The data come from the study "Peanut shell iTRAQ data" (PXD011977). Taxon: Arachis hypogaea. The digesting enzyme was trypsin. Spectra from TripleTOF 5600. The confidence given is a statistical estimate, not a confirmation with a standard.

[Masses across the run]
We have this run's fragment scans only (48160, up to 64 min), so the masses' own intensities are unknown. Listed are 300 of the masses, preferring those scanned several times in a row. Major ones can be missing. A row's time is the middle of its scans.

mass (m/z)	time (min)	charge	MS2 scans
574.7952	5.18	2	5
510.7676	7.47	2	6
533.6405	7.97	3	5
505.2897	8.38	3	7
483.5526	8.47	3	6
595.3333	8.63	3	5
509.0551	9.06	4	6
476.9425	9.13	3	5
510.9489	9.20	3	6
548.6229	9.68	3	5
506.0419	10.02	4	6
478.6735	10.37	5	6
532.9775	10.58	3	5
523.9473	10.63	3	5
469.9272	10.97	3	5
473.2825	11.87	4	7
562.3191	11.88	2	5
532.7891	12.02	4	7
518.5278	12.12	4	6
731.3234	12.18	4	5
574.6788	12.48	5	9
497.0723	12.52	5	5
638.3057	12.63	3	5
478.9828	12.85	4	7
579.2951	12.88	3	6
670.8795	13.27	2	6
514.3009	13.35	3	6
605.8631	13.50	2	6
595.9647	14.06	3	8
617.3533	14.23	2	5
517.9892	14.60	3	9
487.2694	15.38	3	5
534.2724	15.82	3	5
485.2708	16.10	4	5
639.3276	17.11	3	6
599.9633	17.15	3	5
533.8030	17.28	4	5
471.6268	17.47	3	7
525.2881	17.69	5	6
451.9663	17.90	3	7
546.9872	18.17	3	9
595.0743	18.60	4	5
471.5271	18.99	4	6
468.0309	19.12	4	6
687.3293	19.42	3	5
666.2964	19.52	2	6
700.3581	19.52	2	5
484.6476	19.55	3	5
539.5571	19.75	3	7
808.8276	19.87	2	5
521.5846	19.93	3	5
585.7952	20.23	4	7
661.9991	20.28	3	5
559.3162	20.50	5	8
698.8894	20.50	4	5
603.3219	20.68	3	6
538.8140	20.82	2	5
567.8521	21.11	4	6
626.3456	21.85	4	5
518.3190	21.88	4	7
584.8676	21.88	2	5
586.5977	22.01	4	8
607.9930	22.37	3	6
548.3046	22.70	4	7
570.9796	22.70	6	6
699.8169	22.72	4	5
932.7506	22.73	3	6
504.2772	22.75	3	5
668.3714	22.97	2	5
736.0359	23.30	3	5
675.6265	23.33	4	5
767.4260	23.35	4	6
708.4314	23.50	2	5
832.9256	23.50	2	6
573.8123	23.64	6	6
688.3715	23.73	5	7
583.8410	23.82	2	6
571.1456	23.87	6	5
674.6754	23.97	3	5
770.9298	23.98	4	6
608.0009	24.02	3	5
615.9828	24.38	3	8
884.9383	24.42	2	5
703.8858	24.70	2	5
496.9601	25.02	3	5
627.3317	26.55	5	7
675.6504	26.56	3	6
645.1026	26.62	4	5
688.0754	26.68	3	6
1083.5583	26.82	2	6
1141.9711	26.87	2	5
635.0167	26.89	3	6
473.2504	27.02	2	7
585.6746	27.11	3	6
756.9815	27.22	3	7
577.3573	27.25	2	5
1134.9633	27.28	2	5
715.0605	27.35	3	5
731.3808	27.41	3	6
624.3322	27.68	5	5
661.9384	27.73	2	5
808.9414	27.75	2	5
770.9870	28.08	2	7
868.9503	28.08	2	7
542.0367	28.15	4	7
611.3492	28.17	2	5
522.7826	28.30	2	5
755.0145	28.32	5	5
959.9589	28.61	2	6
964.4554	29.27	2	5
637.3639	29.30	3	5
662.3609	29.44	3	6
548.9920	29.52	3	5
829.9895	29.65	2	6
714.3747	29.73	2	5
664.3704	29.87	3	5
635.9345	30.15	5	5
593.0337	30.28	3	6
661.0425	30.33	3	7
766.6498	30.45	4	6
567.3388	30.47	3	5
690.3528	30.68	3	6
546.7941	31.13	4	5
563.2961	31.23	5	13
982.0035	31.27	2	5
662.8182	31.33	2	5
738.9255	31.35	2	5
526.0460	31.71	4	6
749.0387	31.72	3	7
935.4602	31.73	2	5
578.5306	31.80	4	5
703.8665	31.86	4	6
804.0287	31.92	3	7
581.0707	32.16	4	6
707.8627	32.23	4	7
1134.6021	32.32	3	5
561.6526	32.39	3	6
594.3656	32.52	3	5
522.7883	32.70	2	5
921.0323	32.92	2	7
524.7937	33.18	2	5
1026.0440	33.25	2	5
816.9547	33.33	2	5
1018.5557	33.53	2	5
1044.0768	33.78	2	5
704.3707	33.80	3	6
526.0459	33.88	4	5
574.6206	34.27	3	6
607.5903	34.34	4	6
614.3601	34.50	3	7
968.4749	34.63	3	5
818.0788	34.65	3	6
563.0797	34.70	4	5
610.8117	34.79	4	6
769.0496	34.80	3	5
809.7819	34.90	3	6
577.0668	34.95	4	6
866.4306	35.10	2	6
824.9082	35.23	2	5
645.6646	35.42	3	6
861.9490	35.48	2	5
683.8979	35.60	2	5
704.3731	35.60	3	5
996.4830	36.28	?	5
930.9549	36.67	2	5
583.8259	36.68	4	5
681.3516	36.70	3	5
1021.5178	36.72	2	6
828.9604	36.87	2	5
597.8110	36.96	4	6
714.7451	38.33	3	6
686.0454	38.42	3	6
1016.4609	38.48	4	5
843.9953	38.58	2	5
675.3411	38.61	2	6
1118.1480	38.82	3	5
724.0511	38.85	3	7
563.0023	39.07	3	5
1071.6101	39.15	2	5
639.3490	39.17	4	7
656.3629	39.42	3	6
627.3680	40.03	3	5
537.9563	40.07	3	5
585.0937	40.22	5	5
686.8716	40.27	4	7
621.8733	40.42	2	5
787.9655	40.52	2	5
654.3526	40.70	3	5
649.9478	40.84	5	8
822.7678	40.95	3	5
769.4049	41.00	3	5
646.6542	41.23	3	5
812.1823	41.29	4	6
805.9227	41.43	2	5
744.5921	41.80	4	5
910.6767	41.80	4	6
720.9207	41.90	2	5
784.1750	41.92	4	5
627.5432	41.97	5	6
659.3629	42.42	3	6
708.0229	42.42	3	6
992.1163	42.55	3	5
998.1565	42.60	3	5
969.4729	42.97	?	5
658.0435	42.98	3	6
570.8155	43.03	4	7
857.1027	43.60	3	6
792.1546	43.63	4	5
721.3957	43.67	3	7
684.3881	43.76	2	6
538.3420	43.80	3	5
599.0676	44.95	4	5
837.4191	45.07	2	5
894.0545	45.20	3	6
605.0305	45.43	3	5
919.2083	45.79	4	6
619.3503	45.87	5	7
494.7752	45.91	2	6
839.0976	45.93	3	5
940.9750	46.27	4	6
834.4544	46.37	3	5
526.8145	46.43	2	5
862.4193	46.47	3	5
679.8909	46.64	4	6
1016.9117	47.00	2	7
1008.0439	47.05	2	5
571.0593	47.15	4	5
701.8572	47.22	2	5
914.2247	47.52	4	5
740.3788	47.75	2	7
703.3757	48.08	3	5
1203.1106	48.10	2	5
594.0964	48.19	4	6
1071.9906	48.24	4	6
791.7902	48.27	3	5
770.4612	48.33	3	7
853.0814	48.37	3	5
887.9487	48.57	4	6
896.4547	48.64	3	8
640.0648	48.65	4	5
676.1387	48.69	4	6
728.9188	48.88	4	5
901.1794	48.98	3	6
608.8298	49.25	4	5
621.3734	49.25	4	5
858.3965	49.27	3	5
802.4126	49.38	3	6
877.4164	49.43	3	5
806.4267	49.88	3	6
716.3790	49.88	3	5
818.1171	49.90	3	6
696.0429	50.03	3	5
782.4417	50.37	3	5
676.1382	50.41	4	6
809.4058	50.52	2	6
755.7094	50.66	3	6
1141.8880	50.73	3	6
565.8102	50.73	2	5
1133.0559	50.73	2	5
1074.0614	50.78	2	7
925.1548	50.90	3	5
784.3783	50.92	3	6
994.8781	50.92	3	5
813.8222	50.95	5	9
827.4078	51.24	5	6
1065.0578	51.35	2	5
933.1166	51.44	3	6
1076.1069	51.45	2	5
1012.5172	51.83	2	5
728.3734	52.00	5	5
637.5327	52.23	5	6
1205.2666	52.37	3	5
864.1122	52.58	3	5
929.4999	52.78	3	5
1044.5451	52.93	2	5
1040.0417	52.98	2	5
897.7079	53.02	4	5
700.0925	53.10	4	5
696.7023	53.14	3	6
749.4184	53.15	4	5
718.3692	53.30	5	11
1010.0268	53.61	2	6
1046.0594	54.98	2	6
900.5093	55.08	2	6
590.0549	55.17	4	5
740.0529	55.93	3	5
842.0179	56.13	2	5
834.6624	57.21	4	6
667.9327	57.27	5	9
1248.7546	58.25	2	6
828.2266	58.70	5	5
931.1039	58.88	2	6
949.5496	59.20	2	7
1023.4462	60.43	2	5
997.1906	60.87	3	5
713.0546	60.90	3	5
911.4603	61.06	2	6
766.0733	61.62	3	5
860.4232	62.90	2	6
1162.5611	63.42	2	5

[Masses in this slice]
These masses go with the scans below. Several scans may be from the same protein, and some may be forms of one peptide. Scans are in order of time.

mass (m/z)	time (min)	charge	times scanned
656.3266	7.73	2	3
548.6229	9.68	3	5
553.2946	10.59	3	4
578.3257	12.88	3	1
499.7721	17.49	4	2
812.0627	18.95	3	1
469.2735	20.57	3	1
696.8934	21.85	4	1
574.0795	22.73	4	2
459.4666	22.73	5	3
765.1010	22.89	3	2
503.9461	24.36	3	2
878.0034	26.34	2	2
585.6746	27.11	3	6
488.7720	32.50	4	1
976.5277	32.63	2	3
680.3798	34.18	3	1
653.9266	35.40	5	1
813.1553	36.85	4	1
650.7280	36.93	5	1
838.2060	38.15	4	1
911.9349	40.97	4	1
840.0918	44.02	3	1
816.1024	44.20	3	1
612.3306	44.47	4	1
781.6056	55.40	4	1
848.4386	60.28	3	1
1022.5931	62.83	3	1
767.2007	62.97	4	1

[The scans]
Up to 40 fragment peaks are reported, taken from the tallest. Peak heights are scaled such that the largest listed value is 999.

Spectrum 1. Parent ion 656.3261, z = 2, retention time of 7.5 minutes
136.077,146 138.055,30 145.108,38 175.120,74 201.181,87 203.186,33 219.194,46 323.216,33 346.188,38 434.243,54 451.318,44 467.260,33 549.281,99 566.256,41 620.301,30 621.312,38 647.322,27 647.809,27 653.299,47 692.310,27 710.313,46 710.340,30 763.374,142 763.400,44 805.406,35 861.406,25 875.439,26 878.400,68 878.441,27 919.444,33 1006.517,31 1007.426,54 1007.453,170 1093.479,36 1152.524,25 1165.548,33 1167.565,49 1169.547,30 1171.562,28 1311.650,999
Candidate: (+304.21)-EDAANNFAR - 0.99
Protein: Tubulin alpha chain (Ahy_A07g033303, A0A445BU13)
Assignments: 175.120 y1; 549.281 b2; 621.312 y5; 647.322 precursor-H2O 2+; 647.809 precursor-NH3 2+; 763.374 y7; 805.406 b5; 878.400 y8; 919.444 b6

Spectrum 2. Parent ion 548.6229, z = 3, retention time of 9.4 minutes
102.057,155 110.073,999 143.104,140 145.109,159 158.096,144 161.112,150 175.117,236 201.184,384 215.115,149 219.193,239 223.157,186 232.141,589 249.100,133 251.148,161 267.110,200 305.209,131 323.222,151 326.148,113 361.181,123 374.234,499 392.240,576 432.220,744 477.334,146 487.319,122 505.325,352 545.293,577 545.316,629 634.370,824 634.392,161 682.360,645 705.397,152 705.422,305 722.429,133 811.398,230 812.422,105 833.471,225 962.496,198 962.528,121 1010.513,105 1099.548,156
Candidate: (+304.21)-SLEAQEHLAEGR - 0.99
Protein: Uncharacterized protein (Ahy_A02g006672, A0A445EAK4)
Assignments: 110.073 imm(H); 158.096 y1-NH3; 175.117 y1; 215.115 y2-NH3; 232.141 y2; 251.148 internal-HL; 305.209 tag ion; 361.181 y3; 392.240 b1; 432.220 y4; 477.334 a2; 487.319 b2-H2O; 505.325 b2; 545.293 y5; 634.370 b3; 682.360 y6; 705.397 b4; 811.398 y7; 833.471 b5; 962.496 b6; 1010.513 y9; 1099.548 b7

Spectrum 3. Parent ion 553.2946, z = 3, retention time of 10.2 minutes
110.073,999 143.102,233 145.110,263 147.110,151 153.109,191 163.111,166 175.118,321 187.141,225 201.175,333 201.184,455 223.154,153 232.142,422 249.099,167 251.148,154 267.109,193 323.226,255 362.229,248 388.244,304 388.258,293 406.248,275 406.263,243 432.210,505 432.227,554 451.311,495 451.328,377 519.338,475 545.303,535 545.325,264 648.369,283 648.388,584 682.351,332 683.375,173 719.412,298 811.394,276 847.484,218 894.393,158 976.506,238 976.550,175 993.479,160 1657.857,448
Candidate: (+304.21)-TLEAQEHLAEGR - 0.99
Protein: a variant or close relative of Uncharacterized protein (Ahy_A02g006672, A0A445EAK4)
Assignments: 110.073 imm(H); 175.118 y1; 223.154 internal-HL-CO; 232.142 y2; 249.099 internal-EH-H2O; 251.148 internal-HL; 267.109 internal-EH; 406.263 b1; 432.227 y4; 519.338 b2; 545.303 y5; 648.388 b3; 682.351 y6; 719.412 b4; 811.394 y7; 847.484 b5; 976.506 b6; 993.479 y9-NH3

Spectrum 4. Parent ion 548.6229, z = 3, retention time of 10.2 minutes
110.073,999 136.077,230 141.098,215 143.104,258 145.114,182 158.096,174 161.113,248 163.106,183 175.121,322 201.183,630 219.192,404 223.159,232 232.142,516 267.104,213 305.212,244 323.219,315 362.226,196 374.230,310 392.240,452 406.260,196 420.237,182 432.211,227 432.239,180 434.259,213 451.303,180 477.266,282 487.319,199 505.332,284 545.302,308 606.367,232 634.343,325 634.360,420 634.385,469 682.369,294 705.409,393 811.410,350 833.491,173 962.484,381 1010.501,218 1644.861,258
The same precursor as scan 2. Shared peaks include that scan's b3, b4, y1, y2, y5, y6, y7 and y9.
Candidate: (+304.21)-SLEAQEHLAEGR - 0.99
Protein: Uncharacterized protein (Ahy_A02g006672, A0A445EAK4)
Assignments: 110.073 imm(H); 175.121 y1; 232.142 y2; 305.212 tag ion; 392.240 b1; 487.319 b2-H2O; 505.332 b2; 545.302 y5; 606.367 a3; 634.360 b3; 682.369 y6; 705.409 b4; 811.410 y7; 1010.501 y9

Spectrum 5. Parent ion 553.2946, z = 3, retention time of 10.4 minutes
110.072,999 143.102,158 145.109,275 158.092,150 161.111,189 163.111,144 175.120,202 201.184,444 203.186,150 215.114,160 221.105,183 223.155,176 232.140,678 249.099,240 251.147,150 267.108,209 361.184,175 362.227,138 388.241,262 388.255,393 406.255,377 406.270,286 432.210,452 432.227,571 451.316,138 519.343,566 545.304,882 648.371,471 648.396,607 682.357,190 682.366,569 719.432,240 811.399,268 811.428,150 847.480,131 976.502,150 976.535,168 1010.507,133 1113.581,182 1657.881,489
The same precursor as scan 3 and at about the same time. The peaks in common include that scan's b3, b5, y1, y2, y4, y5, y6 and y7.
Candidate: (+304.21)-TLEAQEHLAEGR - 0.99
Protein: a variant or close relative of Uncharacterized protein (Ahy_A02g006672, A0A445EAK4)
Assignments: 110.072 imm(H); 158.092 y1-NH3; 175.120 y1; 215.114 y2-NH3; 232.140 y2; 249.099 internal-EH-H2O; 267.108 internal-EH; 361.184 y3; 406.255 b1; 432.227 y4; 519.343 b2; 545.304 y5; 648.396 b3; 682.366 y6; 719.432 b4; 811.399 y7; 847.480 b5; 976.535 b6; 1010.507 y9; 1113.581 b7; 1657.881 precursor

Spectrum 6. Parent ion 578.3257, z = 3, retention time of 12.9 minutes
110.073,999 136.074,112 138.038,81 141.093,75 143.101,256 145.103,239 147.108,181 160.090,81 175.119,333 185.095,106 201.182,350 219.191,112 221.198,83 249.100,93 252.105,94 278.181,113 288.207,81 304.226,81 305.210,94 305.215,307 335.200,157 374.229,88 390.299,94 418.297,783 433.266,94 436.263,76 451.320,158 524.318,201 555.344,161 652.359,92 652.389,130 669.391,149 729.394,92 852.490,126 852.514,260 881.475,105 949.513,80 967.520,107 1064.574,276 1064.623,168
Candidate: (+304.21)-IHNPDSLQHVLR - 0.99
Protein: Sucrose synthase (Ahy_A01g001757, A0A445EPP4)
Assignments: 110.073 imm(H); 175.119 y1; 278.181 b2 2+; 288.207 y2; 305.210 tag ion; 335.200 b3 2+; 390.299 a1; 418.297 b1; 652.359 b3-NH3; 652.389 y5; 669.391 b3; 852.514 y7; 881.475 b5; 949.513 y8-H2O; 967.520 y8; 1064.574 y9

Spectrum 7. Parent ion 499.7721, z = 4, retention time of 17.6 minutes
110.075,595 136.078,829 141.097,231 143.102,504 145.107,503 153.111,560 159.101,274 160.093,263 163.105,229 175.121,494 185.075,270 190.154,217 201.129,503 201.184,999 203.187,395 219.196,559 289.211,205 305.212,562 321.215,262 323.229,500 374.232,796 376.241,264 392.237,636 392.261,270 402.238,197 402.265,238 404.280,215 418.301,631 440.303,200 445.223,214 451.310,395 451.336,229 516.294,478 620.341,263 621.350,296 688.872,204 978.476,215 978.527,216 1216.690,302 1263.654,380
Candidate: (+304.21)-SLDIERPTYTNLNR - 0.90
Protein: Tubulin alpha chain (Ahy_A07g033303, A0A445BU13)
Assignments: 136.078 imm(Y); 175.121 y1; 516.294 y4; 688.872 y11 2+; 1216.690 b8; 1263.654 y10

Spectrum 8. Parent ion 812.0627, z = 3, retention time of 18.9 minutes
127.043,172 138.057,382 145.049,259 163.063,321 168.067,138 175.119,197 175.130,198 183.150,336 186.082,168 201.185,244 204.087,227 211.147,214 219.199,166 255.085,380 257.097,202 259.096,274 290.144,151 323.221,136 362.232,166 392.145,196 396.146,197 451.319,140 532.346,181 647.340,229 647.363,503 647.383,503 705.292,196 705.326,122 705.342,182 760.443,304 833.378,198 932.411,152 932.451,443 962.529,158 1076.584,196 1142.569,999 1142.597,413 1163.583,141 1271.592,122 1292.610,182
Candidate: (+304.21)-GGLDIDSNSEPIVQGQTEDR - 0.99
Protein: BAT2 N-terminal domain-containing protein (Ahy_A01g002109, A0A445EQD9)
Assignments: 175.119 y1; 290.144 y2; 362.232 b1; 532.346 b3; 647.363 b4; 705.326 y6; 760.443 b5; 833.378 y7; 932.451 y8; 1142.569 y10; 1163.583 b9; 1292.610 b10

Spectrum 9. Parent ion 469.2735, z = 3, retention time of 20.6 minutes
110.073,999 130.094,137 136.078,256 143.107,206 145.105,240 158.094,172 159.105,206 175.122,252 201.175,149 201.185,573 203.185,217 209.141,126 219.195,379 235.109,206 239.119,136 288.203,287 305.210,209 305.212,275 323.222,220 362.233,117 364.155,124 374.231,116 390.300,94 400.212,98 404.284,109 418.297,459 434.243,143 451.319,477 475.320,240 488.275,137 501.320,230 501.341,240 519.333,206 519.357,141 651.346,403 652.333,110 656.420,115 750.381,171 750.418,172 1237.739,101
Candidate: (+304.21)-LTHVYAELR - 0.99
Protein: DNA replication licensing factor MCM2 (Ahy_A01g001093, A0A445EM19)
Assignments: 110.073 imm(H); 136.078 imm(Y); 158.094 y1-NH3; 175.122 y1; 288.203 y2; 305.212 tag ion; 390.300 a1; 400.212 y3-NH3; 418.297 b1; 488.275 y4; 501.341 b2-H2O; 651.346 y5; 750.418 y6

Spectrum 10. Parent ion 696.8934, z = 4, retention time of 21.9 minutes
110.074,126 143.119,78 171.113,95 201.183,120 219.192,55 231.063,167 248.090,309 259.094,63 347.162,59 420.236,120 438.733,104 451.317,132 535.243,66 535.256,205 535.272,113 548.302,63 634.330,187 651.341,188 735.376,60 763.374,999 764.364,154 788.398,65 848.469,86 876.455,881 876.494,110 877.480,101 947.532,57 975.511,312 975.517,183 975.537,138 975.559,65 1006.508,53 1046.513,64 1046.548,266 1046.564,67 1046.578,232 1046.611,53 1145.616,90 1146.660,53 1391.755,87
Candidate: (+304.21)-MSQHFASLK(+304.21)PGDVVEVK(+304.21) - 0.90
Protein: NADH-cytochrome b5 reductase (Ahy_B10g100658, A0A444WXE2)
Assignments: 110.074 imm(H); 451.317 y1; 651.341 b3; 788.398 b4; 975.559 y6-NH3; 1006.508 b6; 1146.660 y8

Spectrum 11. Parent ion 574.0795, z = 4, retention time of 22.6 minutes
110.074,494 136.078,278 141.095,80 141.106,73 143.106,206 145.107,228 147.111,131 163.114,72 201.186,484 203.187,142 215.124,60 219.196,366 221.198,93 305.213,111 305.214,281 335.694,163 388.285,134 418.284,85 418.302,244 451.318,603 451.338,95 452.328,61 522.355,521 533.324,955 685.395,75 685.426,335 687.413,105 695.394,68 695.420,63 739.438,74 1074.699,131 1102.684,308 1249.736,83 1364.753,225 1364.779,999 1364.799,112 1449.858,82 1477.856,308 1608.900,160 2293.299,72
Candidate: (+304.21)-IDHK(+304.21)FDLMYAK(+304.21) - 0.99
Protein: Tubulin alpha chain (Ahy_A07g033303, A0A445BU13)
Assignments: 136.078 imm(Y); 305.213 tag ion; 335.694 b3 2+; 418.302 b1; 451.318 y1; 522.355 y2; 533.324 b2; 685.395 internal-DHK(+304.21); 685.426 y3; 739.438 b7 2+; 1102.684 b4; 1364.779 b6; 1449.858 a7; 1477.856 b7; 1608.900 b8; 2293.299 precursor

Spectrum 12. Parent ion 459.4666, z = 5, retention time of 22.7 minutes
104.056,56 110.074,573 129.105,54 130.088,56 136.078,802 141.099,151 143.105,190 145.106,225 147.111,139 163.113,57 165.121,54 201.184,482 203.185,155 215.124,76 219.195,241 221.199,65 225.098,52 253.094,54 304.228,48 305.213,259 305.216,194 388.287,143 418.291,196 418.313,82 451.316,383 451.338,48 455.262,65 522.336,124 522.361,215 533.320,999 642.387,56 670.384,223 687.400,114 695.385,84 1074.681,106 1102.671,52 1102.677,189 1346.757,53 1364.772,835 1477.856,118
Same neutral mass as scan 11, at another charge and at about the same time. The peaks in common include that scan's b1, b2, b4, b6, b7 and y1.
Candidate: (+304.21)-IDHK(+304.21)FDLMYAK(+304.21) - 0.98
Protein: Tubulin alpha chain (Ahy_A07g033303, A0A445BU13)
Assignments: 225.098 internal-DH-CO; 253.094 internal-DH; 305.213 tag ion; 418.291 b1; 451.316 y1; 533.320 b2; 642.387 a3; 670.384 b3; 1074.681 a4; 1102.677 b4; 1346.757 b6-H2O; 1364.772 b6; 1477.856 b7

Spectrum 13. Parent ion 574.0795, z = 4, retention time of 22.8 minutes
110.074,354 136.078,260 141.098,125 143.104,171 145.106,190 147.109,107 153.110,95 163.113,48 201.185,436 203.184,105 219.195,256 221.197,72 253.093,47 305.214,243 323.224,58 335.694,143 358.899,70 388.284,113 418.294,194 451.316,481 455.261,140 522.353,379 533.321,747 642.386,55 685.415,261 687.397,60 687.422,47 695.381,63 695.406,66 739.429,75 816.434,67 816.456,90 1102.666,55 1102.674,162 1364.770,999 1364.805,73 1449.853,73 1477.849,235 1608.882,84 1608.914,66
The same precursor as scan 11 and at about the same time. Recurring here: scan 11's b4, b6, b7, b7 2+, b8, y1, y2 and y3.
Candidate: (+304.21)-IDHK(+304.21)FDLMYAK(+304.21) - 0.99
Protein: Tubulin alpha chain (Ahy_A07g033303, A0A445BU13)
Assignments: 253.093 internal-DH; 305.214 tag ion; 335.694 b3 2+; 418.294 b1; 451.316 y1; 522.353 y2; 533.321 b2; 642.386 a3; 685.415 y3; 739.429 b7 2+; 816.456 y4; 1102.674 b4; 1364.770 b6; 1449.853 a7; 1477.849 b7; 1608.882 b8

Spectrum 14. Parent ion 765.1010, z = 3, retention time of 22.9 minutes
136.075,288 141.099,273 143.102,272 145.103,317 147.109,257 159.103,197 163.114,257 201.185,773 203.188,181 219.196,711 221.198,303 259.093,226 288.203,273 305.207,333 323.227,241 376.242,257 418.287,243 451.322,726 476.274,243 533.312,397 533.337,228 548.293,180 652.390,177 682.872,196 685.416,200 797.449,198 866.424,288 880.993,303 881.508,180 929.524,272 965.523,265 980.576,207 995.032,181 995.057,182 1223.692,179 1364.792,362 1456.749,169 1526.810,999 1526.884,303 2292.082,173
Same neutral mass as scan 11, at another charge and at about the same time. Shared peaks include that scan's b6, y1 and y3.
Candidate: (+304.21)-IDHK(+304.21)FDLMYAK(+304.21) - 0.90
Protein: Tubulin alpha chain (Ahy_A07g033303, A0A445BU13)
Assignments: 136.075 imm(Y); 451.322 y1; 685.416 y3; 880.993 y9 2+; 929.524 y10-H2O 2+; 1364.792 b6

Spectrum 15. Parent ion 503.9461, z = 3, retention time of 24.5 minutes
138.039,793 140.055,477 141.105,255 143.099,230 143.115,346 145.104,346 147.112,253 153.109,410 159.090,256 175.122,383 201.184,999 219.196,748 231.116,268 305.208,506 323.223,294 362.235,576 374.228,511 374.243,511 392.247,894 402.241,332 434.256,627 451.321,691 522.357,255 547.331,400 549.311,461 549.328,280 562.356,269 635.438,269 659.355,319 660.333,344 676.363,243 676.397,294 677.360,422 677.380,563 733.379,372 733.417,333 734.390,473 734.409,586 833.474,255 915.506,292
Candidate: (+304.21)-SIGNGVQFLNR isolated at M+1 - 0.45 / (+304.21)-SIGNGVEFLNR - 0.45
Protein: Sucrose synthase (Ahy_A01g001757, A0A445EPP4), if the peptide is right
Assignments (first sequence): 175.122 y1; 392.247 b1; 402.241 y3; 549.311 y4; 562.356 b3; 659.355 b4-NH3; 660.333 y5-NH3; 676.397 b4; 677.380 y5; 733.417 b5; 833.474 y7

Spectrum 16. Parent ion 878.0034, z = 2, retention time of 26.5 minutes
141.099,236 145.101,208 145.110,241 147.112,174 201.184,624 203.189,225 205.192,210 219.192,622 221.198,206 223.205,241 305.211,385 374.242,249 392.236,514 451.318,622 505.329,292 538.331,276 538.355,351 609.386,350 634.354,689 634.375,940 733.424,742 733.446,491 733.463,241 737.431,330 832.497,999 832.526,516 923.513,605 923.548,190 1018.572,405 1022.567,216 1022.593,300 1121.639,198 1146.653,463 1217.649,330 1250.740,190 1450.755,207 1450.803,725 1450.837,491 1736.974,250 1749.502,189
Candidate: (+304.21)-SLEVVWQASK(+304.21) - 0.99
Protein: Alpha-mannosidase (Ahy_B08g089041, A0A444XWI3)
Assignments: 305.211 tag ion; 451.318 y1; 505.329 b2; 538.355 y2; 609.386 y3; 634.375 b3; 733.446 b4; 832.497 b5; 923.513 y5; 1018.572 b6; 1022.593 y6; 1146.653 b7

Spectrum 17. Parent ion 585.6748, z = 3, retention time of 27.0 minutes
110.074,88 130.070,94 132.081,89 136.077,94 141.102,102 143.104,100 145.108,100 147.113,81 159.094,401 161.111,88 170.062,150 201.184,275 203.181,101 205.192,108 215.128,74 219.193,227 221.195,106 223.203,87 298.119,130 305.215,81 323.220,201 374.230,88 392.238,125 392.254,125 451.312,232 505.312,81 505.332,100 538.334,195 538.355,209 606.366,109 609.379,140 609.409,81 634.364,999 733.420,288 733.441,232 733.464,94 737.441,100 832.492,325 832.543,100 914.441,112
Same neutral mass as scan 16, at another charge and at about the same time. Recurring here: that scan's b2, b3, b4, b5, y1, y2 and y3.
Candidate: (+304.21)-SLEVVWQASK(+304.21) - 0.99
Protein: Alpha-mannosidase (Ahy_B08g089041, A0A444XWI3)
Assignments: 159.094 imm(W); 392.238 b1; 451.312 y1; 505.332 b2; 538.355 y2; 606.366 a3; 609.379 y3; 634.364 b3; 733.441 b4; 737.441 y4; 832.492 b5

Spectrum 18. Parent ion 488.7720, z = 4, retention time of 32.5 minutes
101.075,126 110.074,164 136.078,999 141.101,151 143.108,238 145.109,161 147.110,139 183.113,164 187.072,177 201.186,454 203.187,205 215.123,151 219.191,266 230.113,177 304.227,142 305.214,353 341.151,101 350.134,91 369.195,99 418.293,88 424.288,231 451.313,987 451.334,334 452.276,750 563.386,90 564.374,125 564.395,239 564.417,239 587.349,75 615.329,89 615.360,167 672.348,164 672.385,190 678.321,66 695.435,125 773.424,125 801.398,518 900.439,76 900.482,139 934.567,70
Candidate: (+304.21)-FYGEVTQQMLK(+304.21) - 0.99
Protein: Phosphoribulokinase (Ahy_Scaffold1g107368, A0A444WVJ5)
Assignments: 230.113 internal-TQ; 451.313 y1; 452.276 b1; 564.395 y2; 587.349 a2; 695.435 y3; 801.398 b4

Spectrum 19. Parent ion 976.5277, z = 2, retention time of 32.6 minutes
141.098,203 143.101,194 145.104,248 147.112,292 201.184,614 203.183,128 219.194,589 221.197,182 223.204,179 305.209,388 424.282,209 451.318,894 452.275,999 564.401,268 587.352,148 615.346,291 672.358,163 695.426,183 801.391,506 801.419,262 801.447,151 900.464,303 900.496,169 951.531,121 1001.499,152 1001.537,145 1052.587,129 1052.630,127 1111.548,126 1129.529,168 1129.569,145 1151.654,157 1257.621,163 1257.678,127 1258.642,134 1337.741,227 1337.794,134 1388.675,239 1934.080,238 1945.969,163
Same neutral mass as scan 18, at another charge and at about the same time. The peaks in common include that scan's b1, y1, y2 and y3.
Candidate: (+304.21)-FYGEVTQQMLK(+304.21) - 0.99
Protein: Phosphoribulokinase (Ahy_Scaffold1g107368, A0A444WVJ5)
Assignments: 305.209 tag ion; 424.282 a1; 451.318 y1; 452.275 b1; 564.401 y2; 587.352 a2; 615.346 b2; 672.358 b3; 695.426 y3; 801.419 b4; 900.464 b5; 1001.537 b6; 1052.587 y6; 1111.548 b7-H2O; 1129.569 b7; 1151.654 y7; 1257.621 b8; 1337.741 y9; 1388.675 b9

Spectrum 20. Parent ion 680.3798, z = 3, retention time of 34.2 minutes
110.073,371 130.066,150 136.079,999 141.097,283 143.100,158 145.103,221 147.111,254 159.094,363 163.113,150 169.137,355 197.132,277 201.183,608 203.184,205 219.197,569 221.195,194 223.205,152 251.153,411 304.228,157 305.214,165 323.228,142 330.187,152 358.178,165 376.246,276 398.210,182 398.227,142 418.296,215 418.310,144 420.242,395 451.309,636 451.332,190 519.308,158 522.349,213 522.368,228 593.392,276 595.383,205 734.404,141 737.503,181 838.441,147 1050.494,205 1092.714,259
Candidate: IHFMLSSYAPVISAAK(+304.21) - 0.60
Protein: a variant or close relative of Tubulin alpha chain (Ahy_A07g033303, A0A445BU13), if the peptide is right
Assignments: 110.073 imm(H); 136.079 imm(Y); 251.153 b2; 398.210 b3; 451.309 y1; 522.349 y2; 593.392 y3; 1050.494 b9

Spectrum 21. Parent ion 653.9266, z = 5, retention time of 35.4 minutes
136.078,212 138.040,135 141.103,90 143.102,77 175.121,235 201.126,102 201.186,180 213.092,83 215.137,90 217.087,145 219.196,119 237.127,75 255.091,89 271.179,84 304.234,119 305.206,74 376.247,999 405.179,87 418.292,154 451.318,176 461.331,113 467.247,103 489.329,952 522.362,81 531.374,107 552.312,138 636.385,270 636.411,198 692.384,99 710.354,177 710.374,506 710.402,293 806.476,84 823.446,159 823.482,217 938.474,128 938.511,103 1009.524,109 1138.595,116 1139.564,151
Candidate: (+304.21)-AYHEQLSVSEITNSAFEPSSMMAK(+304.21) - 0.60
Protein: a variant or close relative of Tubulin alpha chain (Ahy_A07g033303, A0A445BU13), if the peptide is right
Assignments: 136.078 imm(Y); 376.247 b1; 451.318 y1; 467.247 b5 2+; 522.362 y2

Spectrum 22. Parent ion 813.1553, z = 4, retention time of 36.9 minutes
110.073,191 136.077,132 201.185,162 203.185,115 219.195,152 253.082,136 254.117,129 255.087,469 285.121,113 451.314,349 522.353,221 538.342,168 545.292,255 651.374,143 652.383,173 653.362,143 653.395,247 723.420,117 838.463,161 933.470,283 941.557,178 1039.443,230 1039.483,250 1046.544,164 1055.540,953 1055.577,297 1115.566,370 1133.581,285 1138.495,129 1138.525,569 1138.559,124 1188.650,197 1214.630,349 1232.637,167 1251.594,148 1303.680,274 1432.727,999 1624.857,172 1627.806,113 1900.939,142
Candidate: (+304.21)-AYHEQLSVAEITNSAFEPSSMMAK(+304.21) - 0.90
Protein: Tubulin alpha chain (Ahy_A07g033303, A0A445BU13)
Assignments: 110.073 imm(H); 136.077 imm(Y); 451.314 y1; 522.353 y2; 653.395 y3; 933.470 b5; 1046.544 b6; 1055.540 y7; 1115.566 b7-H2O; 1133.581 b7; 1214.630 b8-H2O; 1232.637 b8; 1303.680 b9; 1432.727 b10; 1900.939 b15-H2O

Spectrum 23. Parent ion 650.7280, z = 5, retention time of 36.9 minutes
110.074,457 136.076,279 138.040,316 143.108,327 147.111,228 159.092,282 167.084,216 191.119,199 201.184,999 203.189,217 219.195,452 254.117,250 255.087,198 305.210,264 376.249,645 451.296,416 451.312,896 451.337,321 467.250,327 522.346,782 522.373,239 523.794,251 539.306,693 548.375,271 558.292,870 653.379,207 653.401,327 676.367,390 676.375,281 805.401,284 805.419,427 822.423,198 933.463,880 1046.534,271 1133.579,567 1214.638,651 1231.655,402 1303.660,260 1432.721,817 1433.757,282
Same neutral mass as scan 22, at another charge and at about the same time. The peaks in common include scan 22's b5, b6, b7, b9, b10, y1, y2 and y3.
Candidate: (+304.21)-AYHEQLSVAEITNSAFEPSSMMAK(+304.21) - 0.90
Protein: Tubulin alpha chain (Ahy_A07g033303, A0A445BU13)
Assignments: 110.074 imm(H); 136.076 imm(Y); 305.210 tag ion; 376.249 b1; 451.312 y1; 522.346 y2; 539.306 b2; 558.292 b7-H2O 2+; 653.401 y3; 676.375 b3; 805.419 b4; 933.463 b5; 1046.534 b6; 1133.579 b7; 1214.638 b8-H2O; 1303.660 b9; 1432.721 b10

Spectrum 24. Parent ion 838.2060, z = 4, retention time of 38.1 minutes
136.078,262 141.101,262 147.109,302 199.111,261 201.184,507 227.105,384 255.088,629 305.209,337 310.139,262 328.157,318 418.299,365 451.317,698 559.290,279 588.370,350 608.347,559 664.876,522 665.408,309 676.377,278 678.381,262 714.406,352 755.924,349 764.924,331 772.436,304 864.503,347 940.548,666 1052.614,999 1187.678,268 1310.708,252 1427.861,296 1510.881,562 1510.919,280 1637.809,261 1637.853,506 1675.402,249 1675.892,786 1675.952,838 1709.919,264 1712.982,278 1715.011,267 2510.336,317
Candidate: (+304.21)-K(+304.21)AEDYLVTLAPETPYSVFEHK(+304.21) - 0.90
Protein: a variant or close relative of Sucrose synthase (Ahy_A01g001757, A0A445EPP4)
Assignments: 136.078 imm(Y); 451.317 y1; 588.370 y2; 608.347 b5 2+; 664.876 b6 2+; 864.503 y4; 1052.614 b4; 1310.708 y8; 1427.861 b7; 1510.881 b8-H2O; 1637.853 y11; 1712.982 b10

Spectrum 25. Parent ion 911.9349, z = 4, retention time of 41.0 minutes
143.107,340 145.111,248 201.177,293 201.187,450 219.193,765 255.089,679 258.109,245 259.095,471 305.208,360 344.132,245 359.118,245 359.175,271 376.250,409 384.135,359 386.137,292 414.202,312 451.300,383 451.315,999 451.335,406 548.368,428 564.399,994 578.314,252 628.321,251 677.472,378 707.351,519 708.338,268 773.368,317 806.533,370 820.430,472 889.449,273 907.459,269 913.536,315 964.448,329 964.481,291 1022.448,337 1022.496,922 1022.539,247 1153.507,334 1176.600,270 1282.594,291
Candidate: (+304.21)-ASDELSDMQTN(+0.98)GLNNDEVEQDDLELLK(+304.21) - 0.55 / (+304.21)-ASDELSDMQTNGLNNDEVEQDDLELLK(+304.21) isolated at M+1 - 0.10 / (+304.21)-ASDELSDMQTNGLN(+0.98)NDEVEQDDLELLK(+304.21) - 0.10 / (+304.21)-ASDELSDMQTNGLNN(+0.98)DEVEQDDLELLK(+304.21) - 0.10
Protein: L-arabinokinase (Ahy_B06g085414, A0A444YUF6), if the peptide is right
Assignments (first sequence): 359.118 internal-NDE; 376.250 b1; 451.300 y5-H2O 2+; 451.315 y1; 564.399 y2; 578.314 b3; 707.351 b4; 806.533 y4; 820.430 b5; 889.449 b6-H2O; 907.459 b6; 1022.496 b7

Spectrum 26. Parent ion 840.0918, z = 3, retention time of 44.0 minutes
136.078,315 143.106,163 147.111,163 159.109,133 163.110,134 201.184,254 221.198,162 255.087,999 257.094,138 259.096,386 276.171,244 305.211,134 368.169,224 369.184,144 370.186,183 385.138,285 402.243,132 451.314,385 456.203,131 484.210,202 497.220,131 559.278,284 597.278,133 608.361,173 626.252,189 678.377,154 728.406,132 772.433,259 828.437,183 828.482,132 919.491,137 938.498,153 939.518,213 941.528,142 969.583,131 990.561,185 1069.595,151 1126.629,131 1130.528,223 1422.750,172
Candidate: (+304.21)-GFVYGLQGVYDNEGALENIR - 0.90
Protein: glucan endo-1,3-beta-D-glucosidase (Ahy_A10g047304, A0A445B271)
Assignments: 136.078 imm(Y); 305.211 tag ion; 402.243 y3; 608.361 b3; 772.433 y7; 828.437 b5; 941.528 b6; 1069.595 b7; 1126.629 b8; 1130.528 y10

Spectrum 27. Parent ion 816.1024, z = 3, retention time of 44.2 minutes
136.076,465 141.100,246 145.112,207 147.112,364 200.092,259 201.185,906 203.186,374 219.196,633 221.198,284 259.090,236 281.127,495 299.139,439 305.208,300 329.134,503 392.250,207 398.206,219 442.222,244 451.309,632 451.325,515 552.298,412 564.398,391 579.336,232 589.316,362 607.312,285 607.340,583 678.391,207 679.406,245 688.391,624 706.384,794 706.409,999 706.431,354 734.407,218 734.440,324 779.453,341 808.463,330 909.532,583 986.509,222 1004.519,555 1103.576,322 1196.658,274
Candidate: (+304.21)-SQSVPSNVFSSLTEDLK(+304.21) - 0.99
Protein: ubiquitinyl hydrolase 1 (Ahy_A05g021852, A0A444YX62)
Assignments: 281.127 internal-PSN-H2O; 299.139 internal-PSN; 392.250 b1; 398.206 internal-VPSN; 451.325 y1; 564.398 y2; 579.336 a3; 589.316 b3-H2O; 607.340 b3; 688.391 b4-H2O; 706.409 b4; 808.463 y4; 909.532 y5; 986.509 b7-H2O; 1004.519 b7; 1196.658 y8

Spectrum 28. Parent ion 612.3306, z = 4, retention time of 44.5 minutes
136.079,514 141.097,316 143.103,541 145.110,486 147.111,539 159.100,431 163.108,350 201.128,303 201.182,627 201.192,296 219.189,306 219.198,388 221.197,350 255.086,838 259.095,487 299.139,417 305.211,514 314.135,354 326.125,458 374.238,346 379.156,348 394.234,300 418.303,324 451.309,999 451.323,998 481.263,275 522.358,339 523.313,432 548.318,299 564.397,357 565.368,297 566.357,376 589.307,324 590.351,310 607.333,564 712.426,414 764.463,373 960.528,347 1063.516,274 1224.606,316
The same neutral mass as scan 27, at another charge and at about the same time. The peaks in common include scan 27's b3, y1 and y2.
Candidate: (+304.21)-SQSVPSNVFSSLTEDLK(+304.21) - 0.60
Protein: ubiquitinyl hydrolase 1 (Ahy_A05g021852, A0A444YX62), if the peptide is right
Assignments: 305.211 tag ion; 451.323 y1; 564.397 y2; 607.333 b3

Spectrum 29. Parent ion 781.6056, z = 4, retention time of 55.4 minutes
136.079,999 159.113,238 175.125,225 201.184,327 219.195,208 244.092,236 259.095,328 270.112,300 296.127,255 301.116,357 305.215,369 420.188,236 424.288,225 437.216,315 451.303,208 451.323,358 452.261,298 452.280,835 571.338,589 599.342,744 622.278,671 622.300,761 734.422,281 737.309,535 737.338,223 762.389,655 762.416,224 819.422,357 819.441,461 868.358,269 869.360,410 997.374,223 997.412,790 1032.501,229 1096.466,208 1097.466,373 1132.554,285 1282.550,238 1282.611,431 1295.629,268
Candidate: (+304.21)-FFYGPDTYFGNEVSVVEMDGQFDR - 0.99
Protein: Phosphoribulokinase (Ahy_Scaffold1g107368, A0A444WVJ5)
Assignments: 244.092 internal-NE; 301.116 internal-GNE; 305.215 tag ion; 420.188 y3-NH3; 424.288 a1; 437.216 y3; 452.280 b1; 599.342 b2; 622.300 y5; 734.422 a3; 737.309 y6; 762.416 b3; 819.441 b4; 868.358 y7; 997.412 y8; 1096.466 y9; 1132.554 b7; 1282.550 y11; 1295.629 b8

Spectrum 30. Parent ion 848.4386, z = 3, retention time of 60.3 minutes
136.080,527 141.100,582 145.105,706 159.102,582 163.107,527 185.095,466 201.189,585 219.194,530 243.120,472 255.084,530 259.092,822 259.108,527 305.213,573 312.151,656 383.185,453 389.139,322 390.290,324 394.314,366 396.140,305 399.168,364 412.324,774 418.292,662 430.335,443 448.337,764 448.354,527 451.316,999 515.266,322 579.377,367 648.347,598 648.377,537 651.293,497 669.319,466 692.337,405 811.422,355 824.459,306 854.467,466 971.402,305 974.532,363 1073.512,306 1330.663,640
Candidate: no confident match

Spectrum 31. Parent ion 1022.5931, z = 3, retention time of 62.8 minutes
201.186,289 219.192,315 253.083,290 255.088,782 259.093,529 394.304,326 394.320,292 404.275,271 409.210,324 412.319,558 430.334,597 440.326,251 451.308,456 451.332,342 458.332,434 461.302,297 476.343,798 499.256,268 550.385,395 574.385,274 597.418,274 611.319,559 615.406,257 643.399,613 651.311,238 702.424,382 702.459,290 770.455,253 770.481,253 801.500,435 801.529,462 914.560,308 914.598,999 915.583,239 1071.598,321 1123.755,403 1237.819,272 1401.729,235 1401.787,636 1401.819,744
Candidate: (+304.21)-VGIQVLPLLPISEALFSDVGYVK(+304.21) - 0.90
Protein: glucan endo-1,3-beta-D-glucosidase (Ahy_A10g047304, A0A445B271)
Assignments: 404.275 b1; 461.302 b2; 550.385 y2; 574.385 b3; 914.598 b6; 1071.598 y7; 1237.819 b9

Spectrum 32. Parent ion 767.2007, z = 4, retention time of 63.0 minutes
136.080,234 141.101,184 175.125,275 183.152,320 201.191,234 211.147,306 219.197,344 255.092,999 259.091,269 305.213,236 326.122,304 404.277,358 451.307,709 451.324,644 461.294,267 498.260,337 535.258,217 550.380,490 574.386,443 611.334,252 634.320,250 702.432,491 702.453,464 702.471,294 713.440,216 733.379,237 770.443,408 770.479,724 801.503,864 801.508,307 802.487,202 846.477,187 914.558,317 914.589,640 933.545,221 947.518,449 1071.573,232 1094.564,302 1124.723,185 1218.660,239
Same neutral mass as scan 31, at another charge and at about the same time. Shared peaks include scan 31's b1, b2, b3, b6 and y2.
Candidate: (+304.21)-VGIQVLPLLPISEALFSDVGYVK(+304.21) - 0.99
Protein: glucan endo-1,3-beta-D-glucosidase (Ahy_A10g047304, A0A445B271)
Assignments: 404.277 b1; 451.324 y1; 461.294 b2; 550.380 y2; 574.386 b3; 611.334 internal-PISEAL; 702.453 b4; 713.440 y3; 770.479 y4; 801.508 b5; 914.589 b6; 1071.573 y7; 1124.723 b8; 1218.660 y8

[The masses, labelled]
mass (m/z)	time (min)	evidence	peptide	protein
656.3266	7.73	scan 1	(+304.21)-EDAANNFAR	Tubulin alpha chain (A0A445BU13)
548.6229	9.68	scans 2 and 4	(+304.21)-SLEAQEHLAEGR	Uncharacterized protein (A0A445EAK4)
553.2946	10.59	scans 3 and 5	(+304.21)-TLEAQEHLAEGR	a variant or close relative of Uncharacterized protein (A0A445EAK4)
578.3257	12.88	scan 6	(+304.21)-IHNPDSLQHVLR	Sucrose synthase (A0A445EPP4)
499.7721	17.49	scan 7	(+304.21)-SLDIERPTYTNLNR	Tubulin alpha chain (A0A445BU13)
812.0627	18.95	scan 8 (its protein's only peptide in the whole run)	(+304.21)-GGLDIDSNSEPIVQGQTEDR	BAT2 N-terminal domain-containing protein (A0A445EQD9) (rests on one peptide)
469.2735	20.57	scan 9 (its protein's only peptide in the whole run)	(+304.21)-LTHVYAELR	DNA replication licensing factor MCM2 (A0A445EM19) (rests on one peptide)
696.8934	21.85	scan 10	(+304.21)-MSQHFASLK(+304.21)PGDVVEVK(+304.21)	NADH-cytochrome b5 reductase (A0A444WXE2)
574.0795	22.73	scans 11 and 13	(+304.21)-IDHK(+304.21)FDLMYAK(+304.21)	Tubulin alpha chain (A0A445BU13)
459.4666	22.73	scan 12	(+304.21)-IDHK(+304.21)FDLMYAK(+304.21)	Tubulin alpha chain (A0A445BU13)
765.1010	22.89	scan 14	(+304.21)-IDHK(+304.21)FDLMYAK(+304.21)	Tubulin alpha chain (A0A445BU13)
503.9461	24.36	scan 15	(+304.21)-SIGNGVQFLNR isolated at M+1 (only a guess)	Sucrose synthase (A0A445EPP4), if the peptide is right
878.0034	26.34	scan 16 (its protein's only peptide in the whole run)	(+304.21)-SLEVVWQASK(+304.21)	Alpha-mannosidase (A0A444XWI3) (rests on one peptide)
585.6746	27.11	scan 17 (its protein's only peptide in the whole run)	(+304.21)-SLEVVWQASK(+304.21)	Alpha-mannosidase (A0A444XWI3) (rests on one peptide)
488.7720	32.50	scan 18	(+304.21)-FYGEVTQQMLK(+304.21)	Phosphoribulokinase (A0A444WVJ5)
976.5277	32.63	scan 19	(+304.21)-FYGEVTQQMLK(+304.21)	Phosphoribulokinase (A0A444WVJ5)
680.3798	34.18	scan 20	IHFMLSSYAPVISAAK(+304.21) (uncertain)	a variant or close relative of Tubulin alpha chain (A0A445BU13), if the peptide is right
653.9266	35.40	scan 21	(+304.21)-AYHEQLSVSEITNSAFEPSSMMAK(+304.21) (uncertain)	a variant or close relative of Tubulin alpha chain (A0A445BU13), if the peptide is right
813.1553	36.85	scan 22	(+304.21)-AYHEQLSVAEITNSAFEPSSMMAK(+304.21)	Tubulin alpha chain (A0A445BU13)
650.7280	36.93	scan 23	(+304.21)-AYHEQLSVAEITNSAFEPSSMMAK(+304.21)	Tubulin alpha chain (A0A445BU13)
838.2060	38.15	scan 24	(+304.21)-K(+304.21)AEDYLVTLAPETPYSVFEHK(+304.21)	a variant or close relative of Sucrose synthase (A0A445EPP4)
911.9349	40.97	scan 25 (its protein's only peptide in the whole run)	(+304.21)-ASDELSDMQTN(+0.98)GLNNDEVEQDDLELLK(+304.21) (uncertain)	L-arabinokinase (A0A444YUF6), if the peptide is right (rests on one peptide)
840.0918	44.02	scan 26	(+304.21)-GFVYGLQGVYDNEGALENIR	glucan endo-1,3-beta-D-glucosidase (A0A445B271)
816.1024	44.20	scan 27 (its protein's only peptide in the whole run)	(+304.21)-SQSVPSNVFSSLTEDLK(+304.21)	ubiquitinyl hydrolase 1 (A0A444YX62) (rests on one peptide)
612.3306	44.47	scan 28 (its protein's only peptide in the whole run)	(+304.21)-SQSVPSNVFSSLTEDLK(+304.21) (uncertain)	ubiquitinyl hydrolase 1 (A0A444YX62), if the peptide is right (rests on one peptide)
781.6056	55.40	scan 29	(+304.21)-FFYGPDTYFGNEVSVVEMDGQFDR	Phosphoribulokinase (A0A444WVJ5)
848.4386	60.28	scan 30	not assigned	-
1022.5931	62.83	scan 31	(+304.21)-VGIQVLPLLPISEALFSDVGYVK(+304.21)	glucan endo-1,3-beta-D-glucosidase (A0A445B271)
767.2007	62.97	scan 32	(+304.21)-VGIQVLPLLPISEALFSDVGYVK(+304.21)	glucan endo-1,3-beta-D-glucosidase (A0A445B271)

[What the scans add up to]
- Scans 1, 7, 11, 12, 13, 14, 22 and 23: 4 peptides of Tubulin alpha chain (Ahy_A07g033303, A0A445BU13). These scans cover residues 97-105, 216-229, 281-304 and 391-401 of its 451 residues. Scans 20 and 21 may belong here too.
- Scans 2, 3, 4 and 5: 2 peptides of Uncharacterized protein (Ahy_A02g006672, A0A445EAK4) or of its close relatives.
- Scans 6 and 24: 2 peptides of Sucrose synthase (Ahy_A01g001757, A0A445EPP4) or of its close relatives. Scan 15 may belong here too.
- Scans 18, 19 and 29: 2 peptides of Phosphoribulokinase (Ahy_Scaffold1g107368, A0A444WVJ5). These scans cover residues 317-340 and 358-368 of its 411 residues.
- Scans 26, 31 and 32: 2 peptides of glucan endo-1,3-beta-D-glucosidase (Ahy_A10g047304, A0A445B271). These scans cover residues 578-600 and 621-640 of its 1002 residues.